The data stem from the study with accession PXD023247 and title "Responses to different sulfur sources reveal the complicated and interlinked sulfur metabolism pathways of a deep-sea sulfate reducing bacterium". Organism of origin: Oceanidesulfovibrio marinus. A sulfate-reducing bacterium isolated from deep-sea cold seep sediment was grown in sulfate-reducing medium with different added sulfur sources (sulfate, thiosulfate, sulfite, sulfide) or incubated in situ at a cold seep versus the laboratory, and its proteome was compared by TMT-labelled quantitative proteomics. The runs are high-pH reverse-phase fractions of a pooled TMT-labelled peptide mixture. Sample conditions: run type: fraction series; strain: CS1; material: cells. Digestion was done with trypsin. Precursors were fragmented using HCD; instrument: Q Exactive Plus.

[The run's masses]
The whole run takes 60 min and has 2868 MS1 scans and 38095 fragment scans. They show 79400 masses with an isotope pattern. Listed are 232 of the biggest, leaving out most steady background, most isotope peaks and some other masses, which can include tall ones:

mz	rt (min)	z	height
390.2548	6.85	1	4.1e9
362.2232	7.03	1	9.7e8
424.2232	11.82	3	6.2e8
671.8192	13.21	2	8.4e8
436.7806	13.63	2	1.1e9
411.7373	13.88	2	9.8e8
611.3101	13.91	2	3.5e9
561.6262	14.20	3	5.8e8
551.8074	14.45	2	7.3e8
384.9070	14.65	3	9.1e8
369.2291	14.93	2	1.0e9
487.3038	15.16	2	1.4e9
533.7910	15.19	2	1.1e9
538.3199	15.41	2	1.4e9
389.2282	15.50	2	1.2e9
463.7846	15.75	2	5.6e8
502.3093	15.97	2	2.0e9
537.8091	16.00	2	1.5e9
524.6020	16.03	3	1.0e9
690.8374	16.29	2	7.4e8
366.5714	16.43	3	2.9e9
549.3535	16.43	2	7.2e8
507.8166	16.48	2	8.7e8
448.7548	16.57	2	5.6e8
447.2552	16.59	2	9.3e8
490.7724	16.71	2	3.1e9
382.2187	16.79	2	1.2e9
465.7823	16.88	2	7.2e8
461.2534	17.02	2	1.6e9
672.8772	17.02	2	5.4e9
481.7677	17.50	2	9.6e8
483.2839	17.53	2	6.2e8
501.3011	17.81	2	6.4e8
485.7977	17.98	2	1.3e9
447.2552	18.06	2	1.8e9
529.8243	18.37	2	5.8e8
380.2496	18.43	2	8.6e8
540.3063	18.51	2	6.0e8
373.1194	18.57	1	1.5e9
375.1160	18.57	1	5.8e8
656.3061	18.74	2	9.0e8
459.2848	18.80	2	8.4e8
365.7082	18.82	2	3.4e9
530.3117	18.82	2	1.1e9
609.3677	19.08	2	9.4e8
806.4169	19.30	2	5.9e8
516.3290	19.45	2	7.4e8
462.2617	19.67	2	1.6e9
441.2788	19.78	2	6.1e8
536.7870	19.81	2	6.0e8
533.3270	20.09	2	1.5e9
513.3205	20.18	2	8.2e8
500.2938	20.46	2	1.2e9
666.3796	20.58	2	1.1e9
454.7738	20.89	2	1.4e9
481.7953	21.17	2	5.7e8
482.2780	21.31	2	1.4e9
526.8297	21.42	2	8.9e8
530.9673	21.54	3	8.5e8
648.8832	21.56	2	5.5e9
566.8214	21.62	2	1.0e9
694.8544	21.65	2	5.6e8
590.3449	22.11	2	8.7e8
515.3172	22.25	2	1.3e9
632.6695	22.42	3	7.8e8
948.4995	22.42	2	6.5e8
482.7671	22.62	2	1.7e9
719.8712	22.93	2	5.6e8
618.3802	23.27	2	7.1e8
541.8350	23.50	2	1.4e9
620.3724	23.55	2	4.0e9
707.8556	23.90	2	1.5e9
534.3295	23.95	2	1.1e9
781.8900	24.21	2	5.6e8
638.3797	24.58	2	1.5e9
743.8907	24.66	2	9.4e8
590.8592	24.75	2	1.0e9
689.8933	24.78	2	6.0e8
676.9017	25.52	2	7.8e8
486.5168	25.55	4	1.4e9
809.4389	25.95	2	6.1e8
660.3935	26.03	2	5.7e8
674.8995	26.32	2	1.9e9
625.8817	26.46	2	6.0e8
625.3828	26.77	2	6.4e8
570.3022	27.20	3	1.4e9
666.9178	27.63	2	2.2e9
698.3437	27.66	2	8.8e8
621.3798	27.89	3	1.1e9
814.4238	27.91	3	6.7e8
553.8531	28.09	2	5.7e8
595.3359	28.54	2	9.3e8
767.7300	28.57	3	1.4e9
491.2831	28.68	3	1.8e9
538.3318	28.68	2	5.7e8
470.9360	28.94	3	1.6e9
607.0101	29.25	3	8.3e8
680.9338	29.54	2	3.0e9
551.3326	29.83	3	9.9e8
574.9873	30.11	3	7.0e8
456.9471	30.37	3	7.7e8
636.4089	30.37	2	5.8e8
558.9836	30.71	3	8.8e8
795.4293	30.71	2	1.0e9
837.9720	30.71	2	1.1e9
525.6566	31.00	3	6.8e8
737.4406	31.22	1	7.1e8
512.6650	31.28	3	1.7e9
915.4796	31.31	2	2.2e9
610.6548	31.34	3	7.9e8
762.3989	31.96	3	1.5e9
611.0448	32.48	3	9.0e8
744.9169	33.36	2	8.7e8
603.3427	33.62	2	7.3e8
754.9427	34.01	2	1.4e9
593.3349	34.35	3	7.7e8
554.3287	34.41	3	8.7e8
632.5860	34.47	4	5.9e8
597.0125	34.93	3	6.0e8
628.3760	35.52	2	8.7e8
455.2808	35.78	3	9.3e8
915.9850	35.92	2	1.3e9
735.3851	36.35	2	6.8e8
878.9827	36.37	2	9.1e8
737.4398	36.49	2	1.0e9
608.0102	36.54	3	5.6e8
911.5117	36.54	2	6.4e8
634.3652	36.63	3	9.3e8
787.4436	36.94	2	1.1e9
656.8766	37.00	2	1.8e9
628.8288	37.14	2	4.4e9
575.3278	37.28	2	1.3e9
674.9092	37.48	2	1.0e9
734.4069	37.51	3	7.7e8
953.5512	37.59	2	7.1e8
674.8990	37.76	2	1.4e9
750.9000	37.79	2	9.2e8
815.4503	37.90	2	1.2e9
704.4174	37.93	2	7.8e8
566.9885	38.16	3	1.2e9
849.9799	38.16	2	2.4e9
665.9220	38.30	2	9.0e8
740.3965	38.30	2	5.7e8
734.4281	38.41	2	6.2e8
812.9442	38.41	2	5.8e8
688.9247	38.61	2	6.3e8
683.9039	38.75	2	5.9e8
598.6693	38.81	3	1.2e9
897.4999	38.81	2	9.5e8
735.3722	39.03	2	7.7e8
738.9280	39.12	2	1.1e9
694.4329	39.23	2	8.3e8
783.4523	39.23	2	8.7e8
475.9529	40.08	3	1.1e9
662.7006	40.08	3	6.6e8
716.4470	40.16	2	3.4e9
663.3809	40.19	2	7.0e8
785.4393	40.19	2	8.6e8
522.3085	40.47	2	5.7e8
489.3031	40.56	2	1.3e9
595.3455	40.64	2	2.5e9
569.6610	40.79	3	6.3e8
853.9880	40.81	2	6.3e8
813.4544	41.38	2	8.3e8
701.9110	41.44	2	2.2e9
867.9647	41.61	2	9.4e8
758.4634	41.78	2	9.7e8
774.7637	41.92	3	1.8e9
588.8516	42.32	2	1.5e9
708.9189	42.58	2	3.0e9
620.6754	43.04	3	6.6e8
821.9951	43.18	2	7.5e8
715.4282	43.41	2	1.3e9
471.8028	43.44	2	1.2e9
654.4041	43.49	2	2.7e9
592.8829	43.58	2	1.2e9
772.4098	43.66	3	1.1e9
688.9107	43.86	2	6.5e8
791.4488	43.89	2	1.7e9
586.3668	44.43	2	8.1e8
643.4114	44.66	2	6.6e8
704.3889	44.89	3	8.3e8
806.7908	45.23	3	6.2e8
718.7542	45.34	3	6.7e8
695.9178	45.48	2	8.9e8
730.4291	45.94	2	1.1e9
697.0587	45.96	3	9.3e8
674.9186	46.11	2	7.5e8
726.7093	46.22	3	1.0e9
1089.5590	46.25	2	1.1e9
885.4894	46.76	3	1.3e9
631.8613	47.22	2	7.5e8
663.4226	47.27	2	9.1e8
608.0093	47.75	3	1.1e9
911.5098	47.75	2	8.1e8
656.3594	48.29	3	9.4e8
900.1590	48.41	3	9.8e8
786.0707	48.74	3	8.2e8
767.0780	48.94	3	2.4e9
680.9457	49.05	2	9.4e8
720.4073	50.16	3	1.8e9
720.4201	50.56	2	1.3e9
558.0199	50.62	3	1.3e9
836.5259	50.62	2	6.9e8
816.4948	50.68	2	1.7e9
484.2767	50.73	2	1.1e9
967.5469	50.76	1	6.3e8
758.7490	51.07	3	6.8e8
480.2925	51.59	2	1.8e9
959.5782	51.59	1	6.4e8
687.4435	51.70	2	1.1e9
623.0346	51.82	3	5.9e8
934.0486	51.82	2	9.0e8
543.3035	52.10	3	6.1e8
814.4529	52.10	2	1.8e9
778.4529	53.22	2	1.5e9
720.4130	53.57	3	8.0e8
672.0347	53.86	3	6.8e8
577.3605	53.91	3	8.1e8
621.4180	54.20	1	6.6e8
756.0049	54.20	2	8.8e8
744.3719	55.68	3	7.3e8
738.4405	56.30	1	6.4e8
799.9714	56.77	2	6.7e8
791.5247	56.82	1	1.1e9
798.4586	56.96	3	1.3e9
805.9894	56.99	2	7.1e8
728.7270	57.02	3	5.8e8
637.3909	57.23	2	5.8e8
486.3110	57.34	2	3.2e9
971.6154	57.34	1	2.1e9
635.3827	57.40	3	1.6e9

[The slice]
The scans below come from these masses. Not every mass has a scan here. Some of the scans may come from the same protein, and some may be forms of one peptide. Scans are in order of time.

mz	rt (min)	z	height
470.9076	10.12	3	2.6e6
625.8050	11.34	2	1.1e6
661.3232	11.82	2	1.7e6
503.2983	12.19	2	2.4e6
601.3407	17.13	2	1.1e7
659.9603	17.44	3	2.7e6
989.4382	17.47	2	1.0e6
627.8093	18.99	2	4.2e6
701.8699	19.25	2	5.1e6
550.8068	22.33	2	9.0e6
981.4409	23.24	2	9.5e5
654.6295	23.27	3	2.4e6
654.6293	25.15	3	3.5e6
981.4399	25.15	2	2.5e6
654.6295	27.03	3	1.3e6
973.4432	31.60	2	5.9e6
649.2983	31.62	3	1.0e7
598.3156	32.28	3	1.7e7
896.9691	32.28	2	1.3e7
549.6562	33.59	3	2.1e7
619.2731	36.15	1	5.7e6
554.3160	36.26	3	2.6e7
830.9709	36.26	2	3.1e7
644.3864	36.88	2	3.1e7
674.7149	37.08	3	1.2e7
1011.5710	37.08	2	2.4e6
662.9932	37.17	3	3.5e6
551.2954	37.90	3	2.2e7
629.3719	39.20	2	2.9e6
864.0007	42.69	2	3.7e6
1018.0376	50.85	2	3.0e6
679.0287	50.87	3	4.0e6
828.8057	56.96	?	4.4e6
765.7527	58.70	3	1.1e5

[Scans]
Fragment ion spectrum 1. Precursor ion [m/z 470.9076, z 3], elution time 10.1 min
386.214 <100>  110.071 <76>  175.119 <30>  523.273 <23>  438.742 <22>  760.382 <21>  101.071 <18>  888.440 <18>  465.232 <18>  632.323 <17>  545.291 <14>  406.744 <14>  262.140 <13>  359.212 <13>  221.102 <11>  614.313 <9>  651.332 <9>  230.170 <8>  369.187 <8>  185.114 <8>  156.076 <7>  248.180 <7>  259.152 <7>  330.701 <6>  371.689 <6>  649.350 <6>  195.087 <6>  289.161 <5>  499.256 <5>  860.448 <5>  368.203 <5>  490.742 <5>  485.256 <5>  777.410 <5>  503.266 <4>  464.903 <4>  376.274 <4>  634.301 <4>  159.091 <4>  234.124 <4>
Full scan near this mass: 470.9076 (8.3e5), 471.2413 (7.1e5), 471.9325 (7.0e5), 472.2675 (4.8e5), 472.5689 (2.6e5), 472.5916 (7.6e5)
Ions assigned: 386.214 [y3] | 110.071 [Imm-H] | 175.119 [y1] | 523.273 [y4] | 760.382 [b4] | 101.071 [Imm-Q] | 888.440 [b5] | 465.232 [precursor-NH3³⁺] | 632.323 [b3] | 545.291 [b2] | 262.140 [y4²⁺] | 359.212 [b1] | 614.313 [b3-H2O] | 651.332 [y5] | 230.170 [tag ion] | 369.187 [y3-NH3] | 289.161 [y2] | 860.448 [a5] | 368.203 [y3-H2O] | 464.903 [precursor-H2O³⁺] | 634.301 [y5-NH3] | 159.091 [Imm-W]
Leading candidate: (+229.16)-EWSQQHPNR (confidence 99%)

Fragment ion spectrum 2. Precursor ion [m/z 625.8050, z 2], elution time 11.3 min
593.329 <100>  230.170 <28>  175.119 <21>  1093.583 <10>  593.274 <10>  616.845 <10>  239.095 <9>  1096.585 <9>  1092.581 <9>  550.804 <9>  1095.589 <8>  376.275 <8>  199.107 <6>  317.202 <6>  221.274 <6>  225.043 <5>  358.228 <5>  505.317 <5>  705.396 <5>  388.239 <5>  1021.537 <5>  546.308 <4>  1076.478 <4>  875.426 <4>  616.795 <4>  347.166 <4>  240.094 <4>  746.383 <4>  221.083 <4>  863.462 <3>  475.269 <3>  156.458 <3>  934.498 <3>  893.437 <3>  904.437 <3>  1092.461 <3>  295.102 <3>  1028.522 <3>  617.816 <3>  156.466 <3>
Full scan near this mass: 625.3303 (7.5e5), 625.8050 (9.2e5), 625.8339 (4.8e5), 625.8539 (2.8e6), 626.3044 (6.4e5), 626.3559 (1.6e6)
Ions assigned: 230.170 [tag ion] | 175.119 [y1] | 358.228 [b2] | 1076.478 [b9] | 616.795 [precursor-H2O²⁺] | 347.166 [y3] | 904.437 [b7]
Leading candidate: (+229.16)-AGC(+57.02)IGSEGDR (confidence 45%)

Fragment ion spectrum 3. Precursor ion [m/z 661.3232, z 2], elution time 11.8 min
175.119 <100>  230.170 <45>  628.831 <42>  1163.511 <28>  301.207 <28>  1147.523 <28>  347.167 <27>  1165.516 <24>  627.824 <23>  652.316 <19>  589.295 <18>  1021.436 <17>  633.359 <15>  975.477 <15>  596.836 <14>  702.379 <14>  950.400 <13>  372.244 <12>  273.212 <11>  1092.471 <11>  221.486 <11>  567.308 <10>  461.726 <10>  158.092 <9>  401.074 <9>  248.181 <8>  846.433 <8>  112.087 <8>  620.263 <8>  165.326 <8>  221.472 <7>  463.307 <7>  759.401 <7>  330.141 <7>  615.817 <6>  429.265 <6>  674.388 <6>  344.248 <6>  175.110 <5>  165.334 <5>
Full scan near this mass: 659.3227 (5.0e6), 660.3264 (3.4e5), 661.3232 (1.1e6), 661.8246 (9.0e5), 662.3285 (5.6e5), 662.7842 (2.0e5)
Ions assigned: 175.119 [y1] | 230.170 [tag ion] | 301.207 [b1] | 1147.523 [b10] | 347.167 [y3] | 652.316 [precursor-H2O²⁺] | 589.295 [b4] | 1021.436 [y10] | 975.477 [b8] | 702.379 [b5] | 950.400 [y9] | 372.244 [b2] | 273.212 [a1] | 158.092 [y1-NH3] | 846.433 [b7] | 112.087 [Imm-R-NH3] | 620.263 [y6] | 759.401 [b6] | 330.141 [y3-NH3] | 429.265 [b3] | 674.388 [a5] | 344.248 [a2]
Leading candidate: (+229.16)-AAGC(+57.02)IGSEGDR (confidence 99%)

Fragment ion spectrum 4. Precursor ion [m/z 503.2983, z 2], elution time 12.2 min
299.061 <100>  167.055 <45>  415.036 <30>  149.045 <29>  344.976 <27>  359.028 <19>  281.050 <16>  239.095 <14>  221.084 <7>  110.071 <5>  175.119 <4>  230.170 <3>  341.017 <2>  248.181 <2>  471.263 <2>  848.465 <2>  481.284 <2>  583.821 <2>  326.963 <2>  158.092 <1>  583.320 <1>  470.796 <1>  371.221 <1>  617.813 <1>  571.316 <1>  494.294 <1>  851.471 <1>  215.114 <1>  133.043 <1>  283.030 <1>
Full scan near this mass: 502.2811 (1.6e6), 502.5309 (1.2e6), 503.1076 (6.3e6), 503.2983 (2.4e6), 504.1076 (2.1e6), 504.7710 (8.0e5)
Ions assigned: 175.119 [y1] | 230.170 [tag ion] | 158.092 [y1-NH3] | 494.294 [precursor-H2O²⁺] | 215.114 [y2-NH3]
Leading candidate: (+229.16)-TQTLTGR (confidence 60%)

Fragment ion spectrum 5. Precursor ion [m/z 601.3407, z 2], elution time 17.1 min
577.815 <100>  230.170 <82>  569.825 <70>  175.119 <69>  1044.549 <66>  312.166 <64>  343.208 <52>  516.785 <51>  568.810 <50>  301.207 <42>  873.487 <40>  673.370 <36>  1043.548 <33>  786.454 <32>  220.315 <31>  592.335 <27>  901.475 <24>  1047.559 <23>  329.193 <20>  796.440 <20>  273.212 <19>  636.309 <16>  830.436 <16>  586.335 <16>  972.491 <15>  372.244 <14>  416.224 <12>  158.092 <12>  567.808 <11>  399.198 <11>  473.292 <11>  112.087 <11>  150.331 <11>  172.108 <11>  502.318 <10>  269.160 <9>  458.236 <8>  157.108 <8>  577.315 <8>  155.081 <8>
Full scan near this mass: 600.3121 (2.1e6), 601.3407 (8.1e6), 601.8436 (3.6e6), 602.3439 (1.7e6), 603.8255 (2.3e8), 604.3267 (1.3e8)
Ions assigned: 230.170 [tag ion] | 175.119 [y1] | 312.166 [y3-NH3] | 301.207 [b1] | 873.487 [b7] | 673.370 [b5] | 786.454 [b6] | 592.335 [precursor-H2O²⁺] | 901.475 [y9] | 329.193 [y3] | 273.212 [a1] | 830.436 [y8] | 372.244 [b2] | 416.224 [y4] | 158.092 [y1-NH3] | 399.198 [y4-NH3] | 473.292 [b3] | 112.087 [Imm-R-NH3] | 157.108 [y1-H2O]
Leading candidate: (+229.16)-AATEALSPGR (confidence 99%)

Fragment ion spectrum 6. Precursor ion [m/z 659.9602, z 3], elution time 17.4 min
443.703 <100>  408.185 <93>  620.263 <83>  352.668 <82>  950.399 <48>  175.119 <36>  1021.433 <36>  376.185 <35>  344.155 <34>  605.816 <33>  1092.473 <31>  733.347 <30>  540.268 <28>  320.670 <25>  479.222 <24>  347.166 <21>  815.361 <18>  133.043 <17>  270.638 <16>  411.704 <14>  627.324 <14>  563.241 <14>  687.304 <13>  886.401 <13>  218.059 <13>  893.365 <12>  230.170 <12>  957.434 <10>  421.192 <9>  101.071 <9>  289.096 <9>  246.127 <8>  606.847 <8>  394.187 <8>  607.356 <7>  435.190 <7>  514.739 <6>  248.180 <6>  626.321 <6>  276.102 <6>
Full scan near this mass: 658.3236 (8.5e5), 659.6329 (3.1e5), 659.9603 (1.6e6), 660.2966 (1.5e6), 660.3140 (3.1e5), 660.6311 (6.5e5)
Relative to scan 3, the neutral mass is about 656.23 Da heavier. Recurring here: scan 3's y1, y3, y6, y9 and y10. Moved by the same mass: that scan's b1 to 957.434 (b6 here).
Ions assigned: 620.263 [y6] | 950.399 [y9] | 175.119 [y1] | 1021.433 [y10] | 1092.473 [y11] | 733.347 [y7] | 540.268 [b2] | 347.166 [y3] | 815.361 [b4] | 133.043 [Imm-C(cam)] | 563.241 [y5] | 687.304 [b3] | 886.401 [b5] | 230.170 [tag ion] | 957.434 [b6] | 101.071 [Imm-Q] | 289.096 [internal-AGC(+57.02)]
Leading candidate: (+229.16)-YM(+15.99)M(+15.99)QAAAGC(+57.02)IGSEGDR (confidence 99%)

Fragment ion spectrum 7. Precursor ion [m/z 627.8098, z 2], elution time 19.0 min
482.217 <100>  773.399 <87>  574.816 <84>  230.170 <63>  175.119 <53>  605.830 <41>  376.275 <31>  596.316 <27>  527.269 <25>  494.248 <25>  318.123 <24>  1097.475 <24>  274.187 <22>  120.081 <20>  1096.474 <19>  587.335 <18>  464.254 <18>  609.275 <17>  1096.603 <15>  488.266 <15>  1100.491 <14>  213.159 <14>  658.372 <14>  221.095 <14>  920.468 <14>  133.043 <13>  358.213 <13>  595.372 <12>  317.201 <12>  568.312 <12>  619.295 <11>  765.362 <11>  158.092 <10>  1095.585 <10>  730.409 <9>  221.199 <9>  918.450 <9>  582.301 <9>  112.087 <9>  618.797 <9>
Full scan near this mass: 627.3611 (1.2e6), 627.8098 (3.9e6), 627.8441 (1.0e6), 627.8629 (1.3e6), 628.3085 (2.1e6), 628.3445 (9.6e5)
Ions assigned: 482.217 [y3] | 773.399 [b6] | 230.170 [tag ion] | 175.119 [y1] | 318.123 [y2-NH3] | 120.081 [Imm-F] | 587.335 [b4] | 488.266 [b3] | 658.372 [b5] | 920.468 [b7] | 133.043 [Imm-C(cam)] | 317.201 [b1] | 619.295 [precursor-NH3²⁺] | 158.092 [y1-NH3] | 112.087 [Imm-R-NH3] | 618.797 [precursor-H2O²⁺]
Leading candidate: (+229.16)-SGNVADFC(+57.02)R (confidence 99%)

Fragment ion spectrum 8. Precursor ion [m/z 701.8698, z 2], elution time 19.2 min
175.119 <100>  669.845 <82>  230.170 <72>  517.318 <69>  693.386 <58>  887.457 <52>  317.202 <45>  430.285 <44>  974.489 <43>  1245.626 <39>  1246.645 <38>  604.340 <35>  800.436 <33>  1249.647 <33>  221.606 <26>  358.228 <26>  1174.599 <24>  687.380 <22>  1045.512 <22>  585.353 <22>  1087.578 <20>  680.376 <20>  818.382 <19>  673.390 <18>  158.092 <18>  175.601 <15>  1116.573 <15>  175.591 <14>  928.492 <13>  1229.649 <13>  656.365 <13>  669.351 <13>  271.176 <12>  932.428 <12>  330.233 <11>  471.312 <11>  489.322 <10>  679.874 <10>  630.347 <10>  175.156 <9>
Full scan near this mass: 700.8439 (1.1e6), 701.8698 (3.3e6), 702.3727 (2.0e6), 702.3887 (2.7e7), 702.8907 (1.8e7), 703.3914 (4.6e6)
Ions assigned: 175.119 [y1] | 230.170 [tag ion] | 358.228 [b1] | 1045.512 [y9] | 585.353 [b3] | 818.382 [y7] | 158.092 [y1-NH3] | 932.428 [y8] | 330.233 [a1] | 471.312 [b2]
Leading candidate: (+229.16)-QLNPSVC(+57.02)AER (confidence 75%)

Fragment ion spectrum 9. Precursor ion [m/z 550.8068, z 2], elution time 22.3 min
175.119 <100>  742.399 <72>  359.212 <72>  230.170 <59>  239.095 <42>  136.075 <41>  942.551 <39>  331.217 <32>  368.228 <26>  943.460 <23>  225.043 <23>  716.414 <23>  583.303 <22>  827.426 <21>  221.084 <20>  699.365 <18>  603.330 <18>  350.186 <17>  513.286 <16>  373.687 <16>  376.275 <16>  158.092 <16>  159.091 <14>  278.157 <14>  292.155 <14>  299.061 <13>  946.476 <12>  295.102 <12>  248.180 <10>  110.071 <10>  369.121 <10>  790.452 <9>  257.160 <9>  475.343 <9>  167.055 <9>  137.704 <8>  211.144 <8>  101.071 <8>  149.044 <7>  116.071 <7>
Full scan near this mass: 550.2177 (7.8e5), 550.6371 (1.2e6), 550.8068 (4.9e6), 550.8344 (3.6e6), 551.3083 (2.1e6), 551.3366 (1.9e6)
Ions assigned: 175.119 [y1] | 742.399 [y6] | 359.212 [b1] | 230.170 [tag ion] | 331.217 [a1] | 827.426 [b5] | 699.365 [b4] | 513.286 [b3] | 158.092 [y1-NH3] | 159.091 [Imm-W] | 257.160 [y2-NH3] | 101.071 [Imm-Q]
Leading candidate: (+229.16)-EPGWQVR (confidence 98%)

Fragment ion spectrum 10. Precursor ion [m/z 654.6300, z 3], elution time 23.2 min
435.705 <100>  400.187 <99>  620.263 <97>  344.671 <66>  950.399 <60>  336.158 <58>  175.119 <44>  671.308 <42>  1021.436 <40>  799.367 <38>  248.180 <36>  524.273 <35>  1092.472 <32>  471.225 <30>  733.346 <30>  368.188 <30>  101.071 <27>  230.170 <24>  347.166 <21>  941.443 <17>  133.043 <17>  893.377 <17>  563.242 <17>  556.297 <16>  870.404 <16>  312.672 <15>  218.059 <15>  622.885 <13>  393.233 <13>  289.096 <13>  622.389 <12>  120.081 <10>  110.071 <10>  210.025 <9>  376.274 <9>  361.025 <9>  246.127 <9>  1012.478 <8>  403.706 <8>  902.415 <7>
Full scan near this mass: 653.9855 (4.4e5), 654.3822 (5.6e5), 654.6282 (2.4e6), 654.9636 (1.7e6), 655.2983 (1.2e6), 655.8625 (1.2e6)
Against scan 6, the neutral mass is about 15.99 Da lighter. Shared peaks include that scan's y1, y3, y5, y6, y7, y9, y10 and y11. Shifted by that mass: that scan's b2 to 524.273, b3 to 671.308, b4 to 799.367, b5 to 870.404, b6 to 941.443.
Ions assigned: 620.263 [y6] | 950.399 [y9] | 175.119 [y1] | 671.308 [b3] | 1021.436 [y10] | 799.367 [b4] | 524.273 [b2] | 1092.472 [y11] | 733.346 [y7] | 101.071 [Imm-Q] | 230.170 [tag ion] | 347.166 [y3] | 941.443 [b6] | 133.043 [Imm-C(cam)] | 893.377 [y8] | 563.242 [y5] | 870.404 [b5] | 218.059 [internal-GC(+57.02)] | 393.233 [b1] | 289.096 [internal-AGC(+57.02)] | 1012.478 [b7]
Leading candidate: (+229.16)-YMM(+15.99)QAAAGC(+57.02)IGSEGDR (confidence 98%)

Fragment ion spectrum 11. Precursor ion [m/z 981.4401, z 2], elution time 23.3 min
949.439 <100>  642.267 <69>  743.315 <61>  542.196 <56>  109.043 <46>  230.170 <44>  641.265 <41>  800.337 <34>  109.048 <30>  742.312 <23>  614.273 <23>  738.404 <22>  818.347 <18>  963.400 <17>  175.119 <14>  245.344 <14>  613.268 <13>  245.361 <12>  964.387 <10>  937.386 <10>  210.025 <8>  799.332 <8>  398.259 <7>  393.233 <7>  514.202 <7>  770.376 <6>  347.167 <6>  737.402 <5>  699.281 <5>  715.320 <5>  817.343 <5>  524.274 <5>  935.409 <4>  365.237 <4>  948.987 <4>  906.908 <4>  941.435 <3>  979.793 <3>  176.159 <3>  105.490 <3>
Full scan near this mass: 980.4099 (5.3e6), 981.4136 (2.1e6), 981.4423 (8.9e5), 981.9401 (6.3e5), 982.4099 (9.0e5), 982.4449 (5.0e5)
The same neutral mass as scan 10, at another charge and at about the same time. Recurring here: scan 10's b1, b2, b6, y1 and y3.
Ions assigned: 949.439 [precursor-CH4SO²⁺] | 230.170 [tag ion] | 175.119 [y1] | 393.233 [b1] | 347.167 [y3] | 524.274 [b2] | 365.237 [a1] | 941.435 [b6]
Leading candidate: (+229.16)-YMM(+15.99)QAAAGC(+57.02)IGSEGDR (confidence 90%)

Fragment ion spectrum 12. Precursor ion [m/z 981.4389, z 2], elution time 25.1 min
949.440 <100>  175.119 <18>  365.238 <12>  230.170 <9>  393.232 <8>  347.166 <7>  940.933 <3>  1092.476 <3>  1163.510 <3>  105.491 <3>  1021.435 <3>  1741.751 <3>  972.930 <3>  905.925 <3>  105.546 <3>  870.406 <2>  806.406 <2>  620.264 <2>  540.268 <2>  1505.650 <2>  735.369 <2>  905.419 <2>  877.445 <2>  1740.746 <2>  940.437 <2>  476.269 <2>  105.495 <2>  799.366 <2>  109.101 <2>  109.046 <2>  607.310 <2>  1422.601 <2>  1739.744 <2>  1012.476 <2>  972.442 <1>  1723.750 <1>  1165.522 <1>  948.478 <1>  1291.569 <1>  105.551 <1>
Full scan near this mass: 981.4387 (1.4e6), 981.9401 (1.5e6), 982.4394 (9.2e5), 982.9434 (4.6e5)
Same precursor as scan 11, but 2 min later. A modification may sit on another residue here, which would move the fragments between the two sites. The peaks in common include that scan's b1, y1 and y3.
Ions assigned: 949.440 [precursor-CH4SO²⁺] | 175.119 [y1] | 365.238 [a1] | 230.170 [tag ion] | 393.232 [b1] | 347.166 [y3] | 1092.476 [y11] | 1163.510 [y12] | 1021.435 [y10] | 972.930 [precursor-NH3²⁺] | 870.406 [b5] | 806.406 [b5-CH4SO] | 620.264 [y6] | 540.268 [b2] | 1505.650 [y15-CH4SO] | 735.369 [b4-CH4SO] | 877.445 [b6-CH4SO] | 476.269 [b2-CH4SO] | 799.366 [b4] | 607.310 [b3-CH4SO] | 1422.601 [y14] | 1012.476 [b7] | 1723.750 [b15-CH4SO] | 948.478 [b7-CH4SO] | 1291.569 [y13]
Leading candidate: (+229.16)-YM(+15.99)MQAAAGC(+57.02)IGSEGDR (confidence 99%)

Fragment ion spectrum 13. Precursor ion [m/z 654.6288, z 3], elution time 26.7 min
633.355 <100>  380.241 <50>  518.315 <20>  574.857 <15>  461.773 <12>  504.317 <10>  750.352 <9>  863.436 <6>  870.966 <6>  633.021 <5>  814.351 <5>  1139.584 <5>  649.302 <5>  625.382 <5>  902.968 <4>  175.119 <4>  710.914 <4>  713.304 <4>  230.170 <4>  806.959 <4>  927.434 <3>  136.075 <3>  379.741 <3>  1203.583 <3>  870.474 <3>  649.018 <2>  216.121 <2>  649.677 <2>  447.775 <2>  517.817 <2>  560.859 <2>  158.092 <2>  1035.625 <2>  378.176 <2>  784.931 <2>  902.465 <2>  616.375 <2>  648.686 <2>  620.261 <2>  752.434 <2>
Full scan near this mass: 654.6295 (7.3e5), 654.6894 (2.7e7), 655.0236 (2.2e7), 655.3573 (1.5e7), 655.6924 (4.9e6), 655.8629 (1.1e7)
Ions assigned: 175.119 [y1] | 230.170 [tag ion] | 136.075 [Imm-Y] | 158.092 [y1-NH3] | 620.261 [y6]
Leading candidate: (+229.16)-YMM(+15.99)QAAAGC(+57.02)IGSEGDR (confidence 30%); (+229.16)-YM(+15.99)MQAAAGC(+57.02)IGSEGDR (confidence 25%)
Localization is not certain.
Further peaks fit a co-eluting peptide: (+229.16)-K(+229.16)GDYIITGGGM(+15.99)YGR (3+, m/z 654.69): 713.304 [y7] | 814.351 [y8] | 927.434 [y9] | 1035.625 [b5] | 1203.583 [y11]

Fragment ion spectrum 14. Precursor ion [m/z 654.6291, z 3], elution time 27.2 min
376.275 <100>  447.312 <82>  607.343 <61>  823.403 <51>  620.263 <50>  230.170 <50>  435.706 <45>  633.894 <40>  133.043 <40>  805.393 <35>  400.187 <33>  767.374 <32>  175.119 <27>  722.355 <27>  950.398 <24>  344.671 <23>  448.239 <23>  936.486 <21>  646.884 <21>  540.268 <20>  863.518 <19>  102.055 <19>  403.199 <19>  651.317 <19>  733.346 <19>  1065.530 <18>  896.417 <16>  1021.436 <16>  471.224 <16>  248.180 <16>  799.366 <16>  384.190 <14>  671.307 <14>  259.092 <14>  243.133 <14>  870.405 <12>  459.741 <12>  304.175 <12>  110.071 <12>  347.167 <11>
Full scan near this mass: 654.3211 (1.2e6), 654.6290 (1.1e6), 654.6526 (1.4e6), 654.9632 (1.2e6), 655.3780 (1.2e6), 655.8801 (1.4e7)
Same neutral mass as scan 12, in a different charge state, but 2 min later. Recurring here: scan 12's b2, b4, b5, y1, y3, y6 and y10.
Ions assigned: 620.263 [y6] | 230.170 [tag ion] | 133.043 [Imm-C(cam)] | 175.119 [y1] | 950.398 [y9] | 540.268 [b2] | 102.055 [Imm-E] | 733.346 [y7] | 1021.436 [y10] | 799.366 [b4] | 671.307 [b3] | 870.405 [b5] | 347.167 [y3]
Leading candidate: (+229.16)-YM(+15.99)MQAAAGC(+57.02)IGSEGDR (confidence 95%)

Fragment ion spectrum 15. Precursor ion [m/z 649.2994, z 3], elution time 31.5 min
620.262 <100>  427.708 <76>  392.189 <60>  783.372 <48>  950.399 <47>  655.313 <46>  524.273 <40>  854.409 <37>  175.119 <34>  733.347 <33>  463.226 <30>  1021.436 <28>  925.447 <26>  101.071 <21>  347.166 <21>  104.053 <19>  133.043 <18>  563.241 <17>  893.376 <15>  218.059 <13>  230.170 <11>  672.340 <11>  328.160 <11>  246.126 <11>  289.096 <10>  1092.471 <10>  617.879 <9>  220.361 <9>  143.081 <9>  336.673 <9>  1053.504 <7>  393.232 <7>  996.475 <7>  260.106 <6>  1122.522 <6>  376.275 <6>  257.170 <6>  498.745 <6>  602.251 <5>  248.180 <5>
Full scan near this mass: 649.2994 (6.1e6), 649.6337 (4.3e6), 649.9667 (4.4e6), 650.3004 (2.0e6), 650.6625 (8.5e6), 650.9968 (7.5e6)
Compared with scan 12, the neutral mass is about 15.99 Da lighter. Shared peaks include that scan's b1, y1, y3, y6, y10 and y11. Shifted by that mass: that scan's b2 to 524.273, b4 to 783.372, b5 to 854.409, b7 to 996.475.
Ions assigned: 620.262 [y6] | 783.372 [b4] | 950.399 [y9] | 655.313 [b3] | 524.273 [b2] | 854.409 [b5] | 175.119 [y1] | 733.347 [y7] | 1021.436 [y10] | 925.447 [b6] | 101.071 [Imm-Q] | 347.166 [y3] | 104.053 [Imm-M] | 133.043 [Imm-C(cam)] | 563.241 [y5] | 893.376 [y8] | 218.059 [internal-GC(+57.02)] | 230.170 [tag ion] | 289.096 [internal-AGC(+57.02)] | 1092.471 [y11] | 143.081 [internal-AA] | 1053.504 [b8] | 393.232 [b1] | 996.475 [b7] | 260.106 [internal-MQ] | 602.251 [y6-H2O]
Leading candidate: (+229.16)-YMMQAAAGC(+57.02)IGSEGDR (confidence 99%)

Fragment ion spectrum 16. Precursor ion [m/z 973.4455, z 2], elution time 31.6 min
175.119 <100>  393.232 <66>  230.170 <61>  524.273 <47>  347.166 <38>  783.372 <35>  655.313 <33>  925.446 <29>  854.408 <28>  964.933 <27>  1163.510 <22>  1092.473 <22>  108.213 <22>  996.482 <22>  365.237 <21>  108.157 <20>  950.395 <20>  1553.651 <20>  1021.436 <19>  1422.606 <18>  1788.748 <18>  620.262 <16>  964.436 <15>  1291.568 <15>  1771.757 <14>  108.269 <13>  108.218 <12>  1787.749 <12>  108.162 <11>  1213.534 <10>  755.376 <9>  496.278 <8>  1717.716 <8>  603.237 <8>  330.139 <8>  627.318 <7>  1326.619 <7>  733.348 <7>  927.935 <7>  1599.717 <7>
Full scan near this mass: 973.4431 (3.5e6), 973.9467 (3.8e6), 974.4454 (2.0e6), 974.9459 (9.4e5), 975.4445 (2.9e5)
The same neutral mass as scan 15, in a different charge state and at about the same time. Recurring here: that scan's b7, y1, y3, y6, y7, y9, y10 and y11.
Ions assigned: 175.119 [y1] | 393.232 [b1] | 230.170 [tag ion] | 524.273 [b2] | 347.166 [y3] | 783.372 [b4] | 655.313 [b3] | 925.446 [b6] | 854.408 [b5] | 964.933 [precursor-NH3²⁺] | 1163.510 [y12] | 1092.473 [y11] | 996.482 [b7] | 365.237 [a1] | 950.395 [y9] | 1553.651 [y15] | 1021.436 [y10] | 1422.606 [y14] | 620.262 [y6] | 964.436 [precursor-H2O²⁺] | 1291.568 [y13] | 1771.757 [b15] | 1213.534 [b9] | 755.376 [a4] | 496.278 [a2] | 603.237 [y6-NH3] | 330.139 [y3-NH3] | 627.318 [a3] | 1326.619 [b10] | 733.348 [y7] | 1599.717 [b13]
Leading candidate: (+229.16)-YMMQAAAGC(+57.02)IGSEGDR (confidence 99%)

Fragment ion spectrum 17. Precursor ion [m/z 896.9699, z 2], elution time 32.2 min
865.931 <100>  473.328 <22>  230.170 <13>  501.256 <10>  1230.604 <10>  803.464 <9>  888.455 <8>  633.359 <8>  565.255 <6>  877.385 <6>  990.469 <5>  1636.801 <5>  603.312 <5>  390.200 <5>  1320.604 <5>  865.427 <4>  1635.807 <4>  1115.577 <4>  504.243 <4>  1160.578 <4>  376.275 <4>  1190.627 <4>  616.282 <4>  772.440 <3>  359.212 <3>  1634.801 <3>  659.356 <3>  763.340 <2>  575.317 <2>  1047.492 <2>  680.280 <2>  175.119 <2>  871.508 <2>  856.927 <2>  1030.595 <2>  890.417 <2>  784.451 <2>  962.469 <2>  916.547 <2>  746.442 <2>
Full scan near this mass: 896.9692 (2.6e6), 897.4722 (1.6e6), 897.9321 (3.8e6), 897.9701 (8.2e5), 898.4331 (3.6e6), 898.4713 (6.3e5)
Ions assigned: 473.328 [y2] | 230.170 [tag ion] | 803.464 [y5] | 888.455 [precursor-NH3²⁺] | 633.359 [y3] | 877.385 [b5] | 990.469 [b6] | 603.312 [b3] | 390.200 [b1] | 1320.604 [b9] | 504.243 [b2] | 1160.578 [b8] | 376.275 [y1] | 1190.627 [y8] | 763.340 [b4] | 575.317 [a3] | 1047.492 [b7] | 1030.595 [y7] | 962.469 [a6] | 916.547 [y6] | 746.442 [y4]
Leading candidate: (+229.16)-C(+57.02)NVC(+57.02)NIGLC(+57.02)PK(+229.16) (confidence 99%)
Further peaks fit a co-eluting peptide: (+229.16)-EGGSVIVEDDWGM(+15.99)R (2+, m/z 897.93): 175.119 [y1] | 565.255 [y4] | 659.356 [b5] | 680.280 [y5] | 772.440 [b6] | 871.508 [b7] | 1115.577 [b9] | 1230.604 [b10]

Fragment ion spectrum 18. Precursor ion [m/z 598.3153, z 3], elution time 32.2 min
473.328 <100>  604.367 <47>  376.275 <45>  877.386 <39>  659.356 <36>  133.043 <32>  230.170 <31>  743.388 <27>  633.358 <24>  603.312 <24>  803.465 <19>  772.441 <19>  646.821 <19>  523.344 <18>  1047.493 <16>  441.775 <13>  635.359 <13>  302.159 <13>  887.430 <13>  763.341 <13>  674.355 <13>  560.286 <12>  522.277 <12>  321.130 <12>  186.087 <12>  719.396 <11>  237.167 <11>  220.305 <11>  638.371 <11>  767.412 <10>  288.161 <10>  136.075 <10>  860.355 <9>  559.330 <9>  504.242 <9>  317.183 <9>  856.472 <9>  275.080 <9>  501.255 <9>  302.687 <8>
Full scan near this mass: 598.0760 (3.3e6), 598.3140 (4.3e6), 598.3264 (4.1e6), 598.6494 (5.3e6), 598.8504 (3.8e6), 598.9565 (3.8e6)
Same neutral mass as scan 17, in a different charge state and at about the same time. Recurring here: scan 17's b3, b4, b5, b7, y1, y2, y3 and y5.
Ions assigned: 473.328 [y2] | 376.275 [y1] | 877.386 [b5] | 133.043 [Imm-C(cam)] | 230.170 [tag ion] | 633.358 [y3] | 603.312 [b3] | 803.465 [y5] | 1047.493 [b7] | 763.341 [b4] | 237.167 [y2²⁺] | 860.355 [b5-NH3] | 504.242 [b2] | 317.183 [y3²⁺] | 275.080 [internal-C(+57.02)N]
Leading candidate: (+229.16)-C(+57.02)NVC(+57.02)NIGLC(+57.02)PK(+229.16) (confidence 99%)

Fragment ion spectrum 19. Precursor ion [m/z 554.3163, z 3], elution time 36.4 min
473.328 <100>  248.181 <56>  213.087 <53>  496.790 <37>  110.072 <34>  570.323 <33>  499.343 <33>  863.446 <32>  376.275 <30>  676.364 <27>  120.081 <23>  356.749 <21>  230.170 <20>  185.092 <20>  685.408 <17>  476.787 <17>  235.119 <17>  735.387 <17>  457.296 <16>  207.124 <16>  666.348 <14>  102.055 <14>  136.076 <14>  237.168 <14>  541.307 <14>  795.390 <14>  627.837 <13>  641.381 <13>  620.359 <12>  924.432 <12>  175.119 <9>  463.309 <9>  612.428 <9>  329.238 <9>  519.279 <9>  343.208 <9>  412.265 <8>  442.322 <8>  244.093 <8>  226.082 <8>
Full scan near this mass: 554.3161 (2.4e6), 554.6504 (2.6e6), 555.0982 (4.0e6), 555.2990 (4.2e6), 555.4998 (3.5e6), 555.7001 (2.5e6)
Ions assigned: 473.328 [y2] | 863.446 [b5] | 376.275 [y1] | 230.170 [tag ion] | 685.408 [y4] | 735.387 [b4] | 457.296 [b2] | 136.076 [Imm-Y] | 237.168 [y2²⁺] | 620.359 [b3] | 343.208 [y4²⁺]
Leading candidate: (+229.16)-NLYDQIPDPK(+229.16) (confidence 99%)

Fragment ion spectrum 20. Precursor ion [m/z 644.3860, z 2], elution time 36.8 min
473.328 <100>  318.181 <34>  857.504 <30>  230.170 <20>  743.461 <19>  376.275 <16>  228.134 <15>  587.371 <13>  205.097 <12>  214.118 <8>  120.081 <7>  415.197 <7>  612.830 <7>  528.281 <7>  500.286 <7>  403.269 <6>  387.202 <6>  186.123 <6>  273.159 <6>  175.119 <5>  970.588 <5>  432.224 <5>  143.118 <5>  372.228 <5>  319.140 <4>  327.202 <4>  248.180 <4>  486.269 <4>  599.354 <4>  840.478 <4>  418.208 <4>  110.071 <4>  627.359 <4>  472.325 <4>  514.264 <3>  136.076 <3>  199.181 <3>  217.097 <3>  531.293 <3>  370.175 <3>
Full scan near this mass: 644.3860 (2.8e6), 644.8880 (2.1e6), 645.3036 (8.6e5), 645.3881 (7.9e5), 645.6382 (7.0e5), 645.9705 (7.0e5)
Ions assigned: 473.328 [y2] | 318.181 [b3] | 857.504 [y6] | 230.170 [tag ion] | 743.461 [y5] | 376.275 [y1] | 228.134 [internal-IN] | 587.371 [y3] | 205.097 [b2] | 214.118 [internal-NV] | 120.081 [Imm-F] | 528.281 [b5-NH3] | 186.123 [internal-NV-CO] | 970.588 [y7] | 327.202 [internal-INV] | 840.478 [y6-NH3]
Leading candidate: FGIINVGNPK(+229.16) (confidence 99%)

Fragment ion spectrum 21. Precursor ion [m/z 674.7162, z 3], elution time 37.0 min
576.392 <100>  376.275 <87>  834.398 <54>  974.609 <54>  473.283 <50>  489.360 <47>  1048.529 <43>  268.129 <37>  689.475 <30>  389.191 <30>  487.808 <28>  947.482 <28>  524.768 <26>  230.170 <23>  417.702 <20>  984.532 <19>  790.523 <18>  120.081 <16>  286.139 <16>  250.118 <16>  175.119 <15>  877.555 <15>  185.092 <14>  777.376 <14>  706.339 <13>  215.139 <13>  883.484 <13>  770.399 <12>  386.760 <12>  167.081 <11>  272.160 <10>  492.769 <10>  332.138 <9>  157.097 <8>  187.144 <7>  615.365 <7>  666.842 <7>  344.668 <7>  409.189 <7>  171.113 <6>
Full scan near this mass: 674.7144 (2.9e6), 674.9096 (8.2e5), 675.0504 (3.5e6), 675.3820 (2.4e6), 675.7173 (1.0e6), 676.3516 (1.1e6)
Ions assigned: 576.392 [y3] | 376.275 [y1] | 834.398 [b6] | 974.609 [y7] | 489.360 [y2] | 1048.529 [b8] | 268.129 [internal-TPS-H2O] | 689.475 [y4] | 487.808 [y7²⁺] | 947.482 [b7] | 230.170 [tag ion] | 984.532 [b8-CH4SO] | 790.523 [y5] | 286.139 [internal-TPS] | 877.555 [y6] | 185.092 [internal-PS] | 777.376 [b5] | 706.339 [b4] | 215.139 [internal-LT] | 883.484 [b7-CH4SO] | 770.399 [b6-CH4SO] | 386.760 [y5-H2O²⁺] | 167.081 [internal-PS-H2O] | 272.160 [internal-GLT] | 157.097 [internal-PS-CO] | 187.144 [internal-LT-CO] | 171.113 [internal-GL]
Leading candidate: (+229.16)-M(+15.99)QSNAGLTPSTLSLK(+229.16) (confidence 99%)

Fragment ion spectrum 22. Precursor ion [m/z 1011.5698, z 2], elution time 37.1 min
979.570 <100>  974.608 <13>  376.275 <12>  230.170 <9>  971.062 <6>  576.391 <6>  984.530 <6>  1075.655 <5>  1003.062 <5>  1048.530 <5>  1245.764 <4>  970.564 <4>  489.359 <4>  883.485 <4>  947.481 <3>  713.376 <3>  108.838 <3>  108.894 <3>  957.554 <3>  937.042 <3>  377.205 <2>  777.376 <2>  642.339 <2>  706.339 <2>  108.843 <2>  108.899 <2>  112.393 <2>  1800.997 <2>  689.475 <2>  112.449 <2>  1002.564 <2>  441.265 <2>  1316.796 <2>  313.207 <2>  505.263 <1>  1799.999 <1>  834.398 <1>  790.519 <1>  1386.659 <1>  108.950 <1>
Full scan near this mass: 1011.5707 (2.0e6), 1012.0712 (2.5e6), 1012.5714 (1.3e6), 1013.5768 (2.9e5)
The same neutral mass as scan 21, in a different charge state and at about the same time. The peaks in common include that scan's b7, b8, y1, y2, y3, y4, y5 and y7.
Ions assigned: 979.570 [precursor-CH4SO²⁺] | 974.608 [y7] | 376.275 [y1] | 230.170 [tag ion] | 576.391 [y3] | 984.530 [b8-CH4SO] | 1075.655 [y8] | 1003.062 [precursor-NH3²⁺] | 1048.530 [b8] | 1245.764 [y10] | 489.359 [y2] | 883.485 [b7-CH4SO] | 947.481 [b7] | 713.376 [b5-CH4SO] | 377.205 [b1] | 777.376 [b5] | 642.339 [b4-CH4SO] | 706.339 [b4] | 689.475 [y4] | 1002.564 [precursor-H2O²⁺] | 441.265 [b2-CH4SO] | 1316.796 [y11] | 505.263 [b2] | 834.398 [b6] | 790.519 [y5]
Leading candidate: (+229.16)-M(+15.99)QSNAGLTPSTLSLK(+229.16) (confidence 99%)

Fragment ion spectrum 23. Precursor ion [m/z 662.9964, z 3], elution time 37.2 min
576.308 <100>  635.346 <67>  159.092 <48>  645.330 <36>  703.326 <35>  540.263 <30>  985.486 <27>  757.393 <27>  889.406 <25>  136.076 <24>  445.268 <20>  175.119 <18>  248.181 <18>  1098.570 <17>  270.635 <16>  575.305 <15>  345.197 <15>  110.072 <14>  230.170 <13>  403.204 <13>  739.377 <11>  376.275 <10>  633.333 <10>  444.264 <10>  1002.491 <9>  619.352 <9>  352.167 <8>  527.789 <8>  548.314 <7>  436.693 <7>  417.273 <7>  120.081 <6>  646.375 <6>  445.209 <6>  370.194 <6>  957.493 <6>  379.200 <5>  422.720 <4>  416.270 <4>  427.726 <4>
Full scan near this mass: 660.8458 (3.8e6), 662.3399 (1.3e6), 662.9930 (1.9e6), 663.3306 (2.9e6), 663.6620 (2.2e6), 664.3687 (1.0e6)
Ions assigned: 159.092 [Imm-W] | 703.326 [y5] | 540.263 [y4] | 985.486 [b7] | 757.393 [b5] | 889.406 [y6] | 136.076 [Imm-Y] | 175.119 [y1] | 1098.570 [b8] | 270.635 [y4²⁺] | 110.072 [Imm-H] | 230.170 [tag ion] | 403.204 [y3] | 739.377 [b5-H2O] | 1002.491 [y7] | 352.167 [y5²⁺] | 436.693 [y6-NH3²⁺] | 445.209 [y6²⁺] | 957.493 [a7]
Leading candidate: (+229.16)-Q(-17.03)LSESPMLWYHNNR (confidence 70%)

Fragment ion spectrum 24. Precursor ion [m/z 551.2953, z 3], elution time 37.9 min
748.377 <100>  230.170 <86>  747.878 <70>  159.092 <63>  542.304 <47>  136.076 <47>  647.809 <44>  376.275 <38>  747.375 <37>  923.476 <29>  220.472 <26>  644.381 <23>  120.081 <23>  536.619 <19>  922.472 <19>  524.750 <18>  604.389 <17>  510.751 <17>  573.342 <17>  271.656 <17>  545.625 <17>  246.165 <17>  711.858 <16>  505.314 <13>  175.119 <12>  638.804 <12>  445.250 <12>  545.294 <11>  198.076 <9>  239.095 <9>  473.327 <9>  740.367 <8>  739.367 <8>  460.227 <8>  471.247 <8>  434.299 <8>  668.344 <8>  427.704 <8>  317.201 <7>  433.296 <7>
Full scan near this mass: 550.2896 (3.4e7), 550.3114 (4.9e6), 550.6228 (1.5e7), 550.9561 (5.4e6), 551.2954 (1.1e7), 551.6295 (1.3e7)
Ions assigned: 230.170 [tag ion] | 159.092 [Imm-W] | 542.304 [y5] | 136.076 [Imm-Y] | 923.476 [b6 M+1] | 644.381 [b4] | 922.472 [b6] | 573.342 [b3] | 271.656 [y5²⁺] | 175.119 [y1] | 445.250 [y4]
Leading candidate: (+229.16)-TLEAYDWPGNVR at M+2 (confidence 90%)

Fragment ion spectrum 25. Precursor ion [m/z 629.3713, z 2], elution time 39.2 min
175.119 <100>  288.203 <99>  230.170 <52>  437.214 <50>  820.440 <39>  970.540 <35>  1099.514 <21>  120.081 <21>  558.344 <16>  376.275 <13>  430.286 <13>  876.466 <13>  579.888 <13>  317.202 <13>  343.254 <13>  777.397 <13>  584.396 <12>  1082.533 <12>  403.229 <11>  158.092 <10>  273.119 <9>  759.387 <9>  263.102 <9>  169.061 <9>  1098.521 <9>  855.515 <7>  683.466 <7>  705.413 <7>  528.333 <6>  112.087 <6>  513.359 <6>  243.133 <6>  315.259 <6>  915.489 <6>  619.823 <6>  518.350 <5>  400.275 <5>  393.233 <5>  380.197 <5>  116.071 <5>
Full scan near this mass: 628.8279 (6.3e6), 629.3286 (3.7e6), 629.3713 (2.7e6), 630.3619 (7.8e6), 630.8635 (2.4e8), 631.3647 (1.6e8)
Ions assigned: 175.119 [y1] | 288.203 [y2] | 230.170 [tag ion] | 970.540 [b8] | 343.254 [b1] | 584.396 [b4] | 403.229 [y3] | 158.092 [y1-NH3] | 855.515 [b7] | 683.466 [b5] | 112.087 [Imm-R-NH3] | 513.359 [b3] | 315.259 [a1] | 915.489 [y9] | 400.275 [b2]
Leading candidate: (+229.16)-LGLAVGDDLR (confidence 99%)
Further peaks fit a co-eluting peptide: (+229.16)-SIQFDFDR (2+, m/z 628.83): 430.286 [b2] | 437.214 [y3] | 558.344 [b3] | 705.413 [b4] | 820.440 [b5] | 1082.533 [b7]

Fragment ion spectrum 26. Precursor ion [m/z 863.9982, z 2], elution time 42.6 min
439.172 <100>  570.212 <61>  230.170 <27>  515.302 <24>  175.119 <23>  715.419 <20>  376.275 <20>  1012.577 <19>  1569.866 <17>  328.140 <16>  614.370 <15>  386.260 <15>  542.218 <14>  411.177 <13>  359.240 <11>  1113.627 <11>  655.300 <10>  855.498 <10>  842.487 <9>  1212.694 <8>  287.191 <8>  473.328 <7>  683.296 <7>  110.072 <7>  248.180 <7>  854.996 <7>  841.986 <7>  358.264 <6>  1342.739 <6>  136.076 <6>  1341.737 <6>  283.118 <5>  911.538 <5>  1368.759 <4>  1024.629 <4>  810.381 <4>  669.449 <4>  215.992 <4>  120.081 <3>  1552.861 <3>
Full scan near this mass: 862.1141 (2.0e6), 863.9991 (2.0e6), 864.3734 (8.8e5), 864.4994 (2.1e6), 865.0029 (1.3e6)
Ions assigned: 230.170 [tag ion] | 515.302 [b3] | 175.119 [y1] | 715.419 [b5] | 1012.577 [y10] | 614.370 [b4] | 386.260 [b2] | 359.240 [y3] | 1113.627 [y11] | 855.498 [precursor-H2O²⁺ M+1] | 1212.694 [y12] | 287.191 [b1] | 854.996 [precursor-H2O²⁺] | 358.264 [a2] | 1342.739 [y13 M+1] | 1341.737 [y13] | 911.538 [b7] | 1368.759 [b12] | 1024.629 [b8]
Leading candidate: (+229.16)-GVEVTPVLSGAEALR (confidence 99%)

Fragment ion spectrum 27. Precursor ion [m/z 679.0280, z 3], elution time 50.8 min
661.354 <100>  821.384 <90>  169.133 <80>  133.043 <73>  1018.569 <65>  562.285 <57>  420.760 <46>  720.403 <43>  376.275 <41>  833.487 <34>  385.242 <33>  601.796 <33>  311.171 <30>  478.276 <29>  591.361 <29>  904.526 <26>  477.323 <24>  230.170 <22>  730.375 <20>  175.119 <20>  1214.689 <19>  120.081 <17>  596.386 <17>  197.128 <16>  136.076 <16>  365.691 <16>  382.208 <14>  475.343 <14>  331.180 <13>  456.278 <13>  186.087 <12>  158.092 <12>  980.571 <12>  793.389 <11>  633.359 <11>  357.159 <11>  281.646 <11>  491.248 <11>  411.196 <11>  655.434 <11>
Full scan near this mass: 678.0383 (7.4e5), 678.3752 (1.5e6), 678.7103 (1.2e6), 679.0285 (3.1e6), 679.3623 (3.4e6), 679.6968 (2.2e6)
Ions assigned: 661.354 [b4] | 821.384 [b5] | 169.133 [internal-PV-CO] | 133.043 [Imm-C(cam)] | 1018.569 [y9] | 562.285 [b3] | 720.403 [y6] | 833.487 [y7] | 311.171 [internal-PVN] | 478.276 [y4] | 591.361 [y5] | 904.526 [y8] | 230.170 [tag ion] | 175.119 [y1] | 1214.689 [y11] | 120.081 [Imm-F] | 197.128 [internal-PV] | 382.208 [internal-PVNA] | 186.087 [internal-NA] | 158.092 [y1-NH3] | 793.389 [a5] | 633.359 [a4] | 357.159 [internal-VC(+57.02)P] | 491.248 [b2]
Leading candidate: (+229.16)-C(+57.02)TAVC(+57.02)PVNAIELGVFR (confidence 99%)

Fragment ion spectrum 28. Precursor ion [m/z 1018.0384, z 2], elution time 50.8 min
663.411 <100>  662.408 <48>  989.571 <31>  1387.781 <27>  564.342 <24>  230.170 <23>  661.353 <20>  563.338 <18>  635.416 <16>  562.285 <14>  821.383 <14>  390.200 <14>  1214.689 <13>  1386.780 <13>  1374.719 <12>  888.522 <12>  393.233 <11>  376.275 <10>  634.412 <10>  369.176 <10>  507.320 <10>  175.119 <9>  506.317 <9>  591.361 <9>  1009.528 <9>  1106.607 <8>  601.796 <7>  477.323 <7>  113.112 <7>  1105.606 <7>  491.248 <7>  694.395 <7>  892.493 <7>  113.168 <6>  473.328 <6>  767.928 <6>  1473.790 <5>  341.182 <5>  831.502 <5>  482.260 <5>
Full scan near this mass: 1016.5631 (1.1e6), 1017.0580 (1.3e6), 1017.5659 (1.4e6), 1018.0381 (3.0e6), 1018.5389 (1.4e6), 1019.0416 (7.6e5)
Same neutral mass as scan 27, at another charge and at about the same time. The peaks in common include that scan's b2, b3, b4, b5, y1, y5 and y11.
Ions assigned: 230.170 [tag ion] | 661.353 [b4] | 562.285 [b3] | 821.383 [b5] | 390.200 [b1] | 1214.689 [y11] | 1374.719 [y12] | 175.119 [y1] | 591.361 [y5] | 1009.528 [precursor-NH3²⁺] | 491.248 [b2] | 1473.790 [y13]
Leading candidate: (+229.16)-C(+57.02)TAVC(+57.02)PVNAIELGVFR (confidence 90%)

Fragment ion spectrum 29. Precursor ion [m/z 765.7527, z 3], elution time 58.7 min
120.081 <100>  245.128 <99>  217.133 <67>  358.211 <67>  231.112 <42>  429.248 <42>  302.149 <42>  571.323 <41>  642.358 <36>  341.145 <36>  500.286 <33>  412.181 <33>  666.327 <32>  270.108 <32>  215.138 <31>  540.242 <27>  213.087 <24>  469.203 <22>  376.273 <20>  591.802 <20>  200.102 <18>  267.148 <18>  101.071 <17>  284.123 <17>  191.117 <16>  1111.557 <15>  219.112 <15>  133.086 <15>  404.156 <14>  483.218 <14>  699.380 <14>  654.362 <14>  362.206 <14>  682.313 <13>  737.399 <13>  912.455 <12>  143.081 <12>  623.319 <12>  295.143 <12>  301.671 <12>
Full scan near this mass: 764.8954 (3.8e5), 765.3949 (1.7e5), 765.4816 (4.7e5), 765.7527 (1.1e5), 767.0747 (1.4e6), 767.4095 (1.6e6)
Ions assigned: none
Leading candidate: no reliable match

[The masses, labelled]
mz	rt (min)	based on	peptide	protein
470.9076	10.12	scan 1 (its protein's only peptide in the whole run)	(+229.16)-EWSQQHPNR	Sigma-54-dependent Fis family transcriptional regulator (A0A6P1ZC68) (rests on one peptide)
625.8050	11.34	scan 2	(+229.16)-AGC(+57.02)IGSEGDR (only a guess)	glutamate synthase (NADPH) (A0A6P1ZLD3), if the peptide is right
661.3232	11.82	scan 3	(+229.16)-AAGC(+57.02)IGSEGDR	glutamate synthase (NADPH) (A0A6P1ZLD3)
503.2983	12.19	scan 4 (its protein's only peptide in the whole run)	(+229.16)-TQTLTGR (uncertain)	Ligand-binding SRPBCC domain-containing protein (A0ABX6NL53), if the peptide is right (rests on one peptide)
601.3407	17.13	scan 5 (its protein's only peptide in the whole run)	(+229.16)-AATEALSPGR	Class I SAM-dependent methyltransferase (A0ABX6NAC5) (rests on one peptide)
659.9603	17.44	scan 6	(+229.16)-YM(+15.99)M(+15.99)QAAAGC(+57.02)IGSEGDR	glutamate synthase (NADPH) (A0A6P1ZLD3)
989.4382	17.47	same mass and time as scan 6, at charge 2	(+229.16)-YM(+15.99)M(+15.99)QAAAGC(+57.02)IGSEGDR	glutamate synthase (NADPH) (A0A6P1ZLD3)
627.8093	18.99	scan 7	(+229.16)-SGNVADFC(+57.02)R	mdoH
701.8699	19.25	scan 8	(+229.16)-QLNPSVC(+57.02)AER (uncertain)	mdoH, if the peptide is right
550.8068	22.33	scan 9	(+229.16)-EPGWQVR	FtsX-like permease family protein (A0ABX6NM16)
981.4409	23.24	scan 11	(+229.16)-YMM(+15.99)QAAAGC(+57.02)IGSEGDR	glutamate synthase (NADPH) (A0A6P1ZLD3)
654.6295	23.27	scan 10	(+229.16)-YMM(+15.99)QAAAGC(+57.02)IGSEGDR	glutamate synthase (NADPH) (A0A6P1ZLD3)
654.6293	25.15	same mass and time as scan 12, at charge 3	(+229.16)-YM(+15.99)MQAAAGC(+57.02)IGSEGDR	glutamate synthase (NADPH) (A0A6P1ZLD3)
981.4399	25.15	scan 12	(+229.16)-YM(+15.99)MQAAAGC(+57.02)IGSEGDR	glutamate synthase (NADPH) (A0A6P1ZLD3)
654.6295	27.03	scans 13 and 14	(+229.16)-YM(+15.99)MQAAAGC(+57.02)IGSEGDR	glutamate synthase (NADPH) (A0A6P1ZLD3)
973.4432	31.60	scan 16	(+229.16)-YMMQAAAGC(+57.02)IGSEGDR	glutamate synthase (NADPH) (A0A6P1ZLD3)
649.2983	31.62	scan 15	(+229.16)-YMMQAAAGC(+57.02)IGSEGDR	glutamate synthase (NADPH) (A0A6P1ZLD3)
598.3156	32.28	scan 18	(+229.16)-C(+57.02)NVC(+57.02)NIGLC(+57.02)PK(+229.16)	glutamate synthase (NADPH) (A0A6P1ZLD3)
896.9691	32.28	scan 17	(+229.16)-C(+57.02)NVC(+57.02)NIGLC(+57.02)PK(+229.16)	glutamate synthase (NADPH) (A0A6P1ZLD3)
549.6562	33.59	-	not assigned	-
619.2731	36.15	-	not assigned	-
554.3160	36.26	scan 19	(+229.16)-NLYDQIPDPK(+229.16)	nuoB
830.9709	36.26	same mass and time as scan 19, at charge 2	(+229.16)-NLYDQIPDPK(+229.16)	nuoB
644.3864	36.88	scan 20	FGIINVGNPK(+229.16)	nuoB
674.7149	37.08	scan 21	(+229.16)-M(+15.99)QSNAGLTPSTLSLK(+229.16)	glutamate synthase (NADPH) (A0A6P1ZLD3)
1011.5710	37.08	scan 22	(+229.16)-M(+15.99)QSNAGLTPSTLSLK(+229.16)	glutamate synthase (NADPH) (A0A6P1ZLD3)
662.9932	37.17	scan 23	(+229.16)-Q(-17.03)LSESPMLWYHNNR (uncertain)	glutamate synthase (NADPH) (A0A6P1ZLD3), if the peptide is right
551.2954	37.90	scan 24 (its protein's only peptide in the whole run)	(+229.16)-TLEAYDWPGNVR at M+2	Sigma-54-dependent Fis family transcriptional regulator (A0A6P1ZC68) (rests on one peptide)
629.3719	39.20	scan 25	(+229.16)-LGLAVGDDLR	FtsX-like permease family protein (A0ABX6NM16)
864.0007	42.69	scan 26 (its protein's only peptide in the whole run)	(+229.16)-GVEVTPVLSGAEALR	Response regulator (A0A6P1ZEM0) (rests on one peptide)
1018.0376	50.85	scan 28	(+229.16)-C(+57.02)TAVC(+57.02)PVNAIELGVFR	glutamate synthase (NADPH) (A0A6P1ZLD3)
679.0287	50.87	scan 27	(+229.16)-C(+57.02)TAVC(+57.02)PVNAIELGVFR	glutamate synthase (NADPH) (A0A6P1ZLD3)
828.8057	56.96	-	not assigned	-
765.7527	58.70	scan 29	not assigned	-

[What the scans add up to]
- Scans 1 and 24: 2 peptides of Sigma-54-dependent Fis family transcriptional regulator (DQK91_19385, A0A6P1ZC68). These scans cover residues 329-337 and 348-359 of its 461 residues.
- Scans 3, 6, 10, 11, 12, 14, 15, 16, 17, 18, 21, 22, 27 and 28: 5 peptides of glutamate synthase (NADPH) (DQK91_01380, A0A6P1ZLD3). These scans cover residues 1-15, 34-49 and 448-474 of its 545 residues. Scans 2, 13 and 23 may belong here too.
- Scans 9 and 25: 2 peptides of FtsX-like permease family protein (E8L03_18220, A0ABX6NM16). These scans cover residues 173-182 and 256-262 of its 861 residues.
- Scans 19 and 20: 2 peptides of NADH-quinone oxidoreductase subunit NuoB (nuoB, A0A6M4X5I3). These scans cover residues 46-55 and 76-85 of its 147 residues.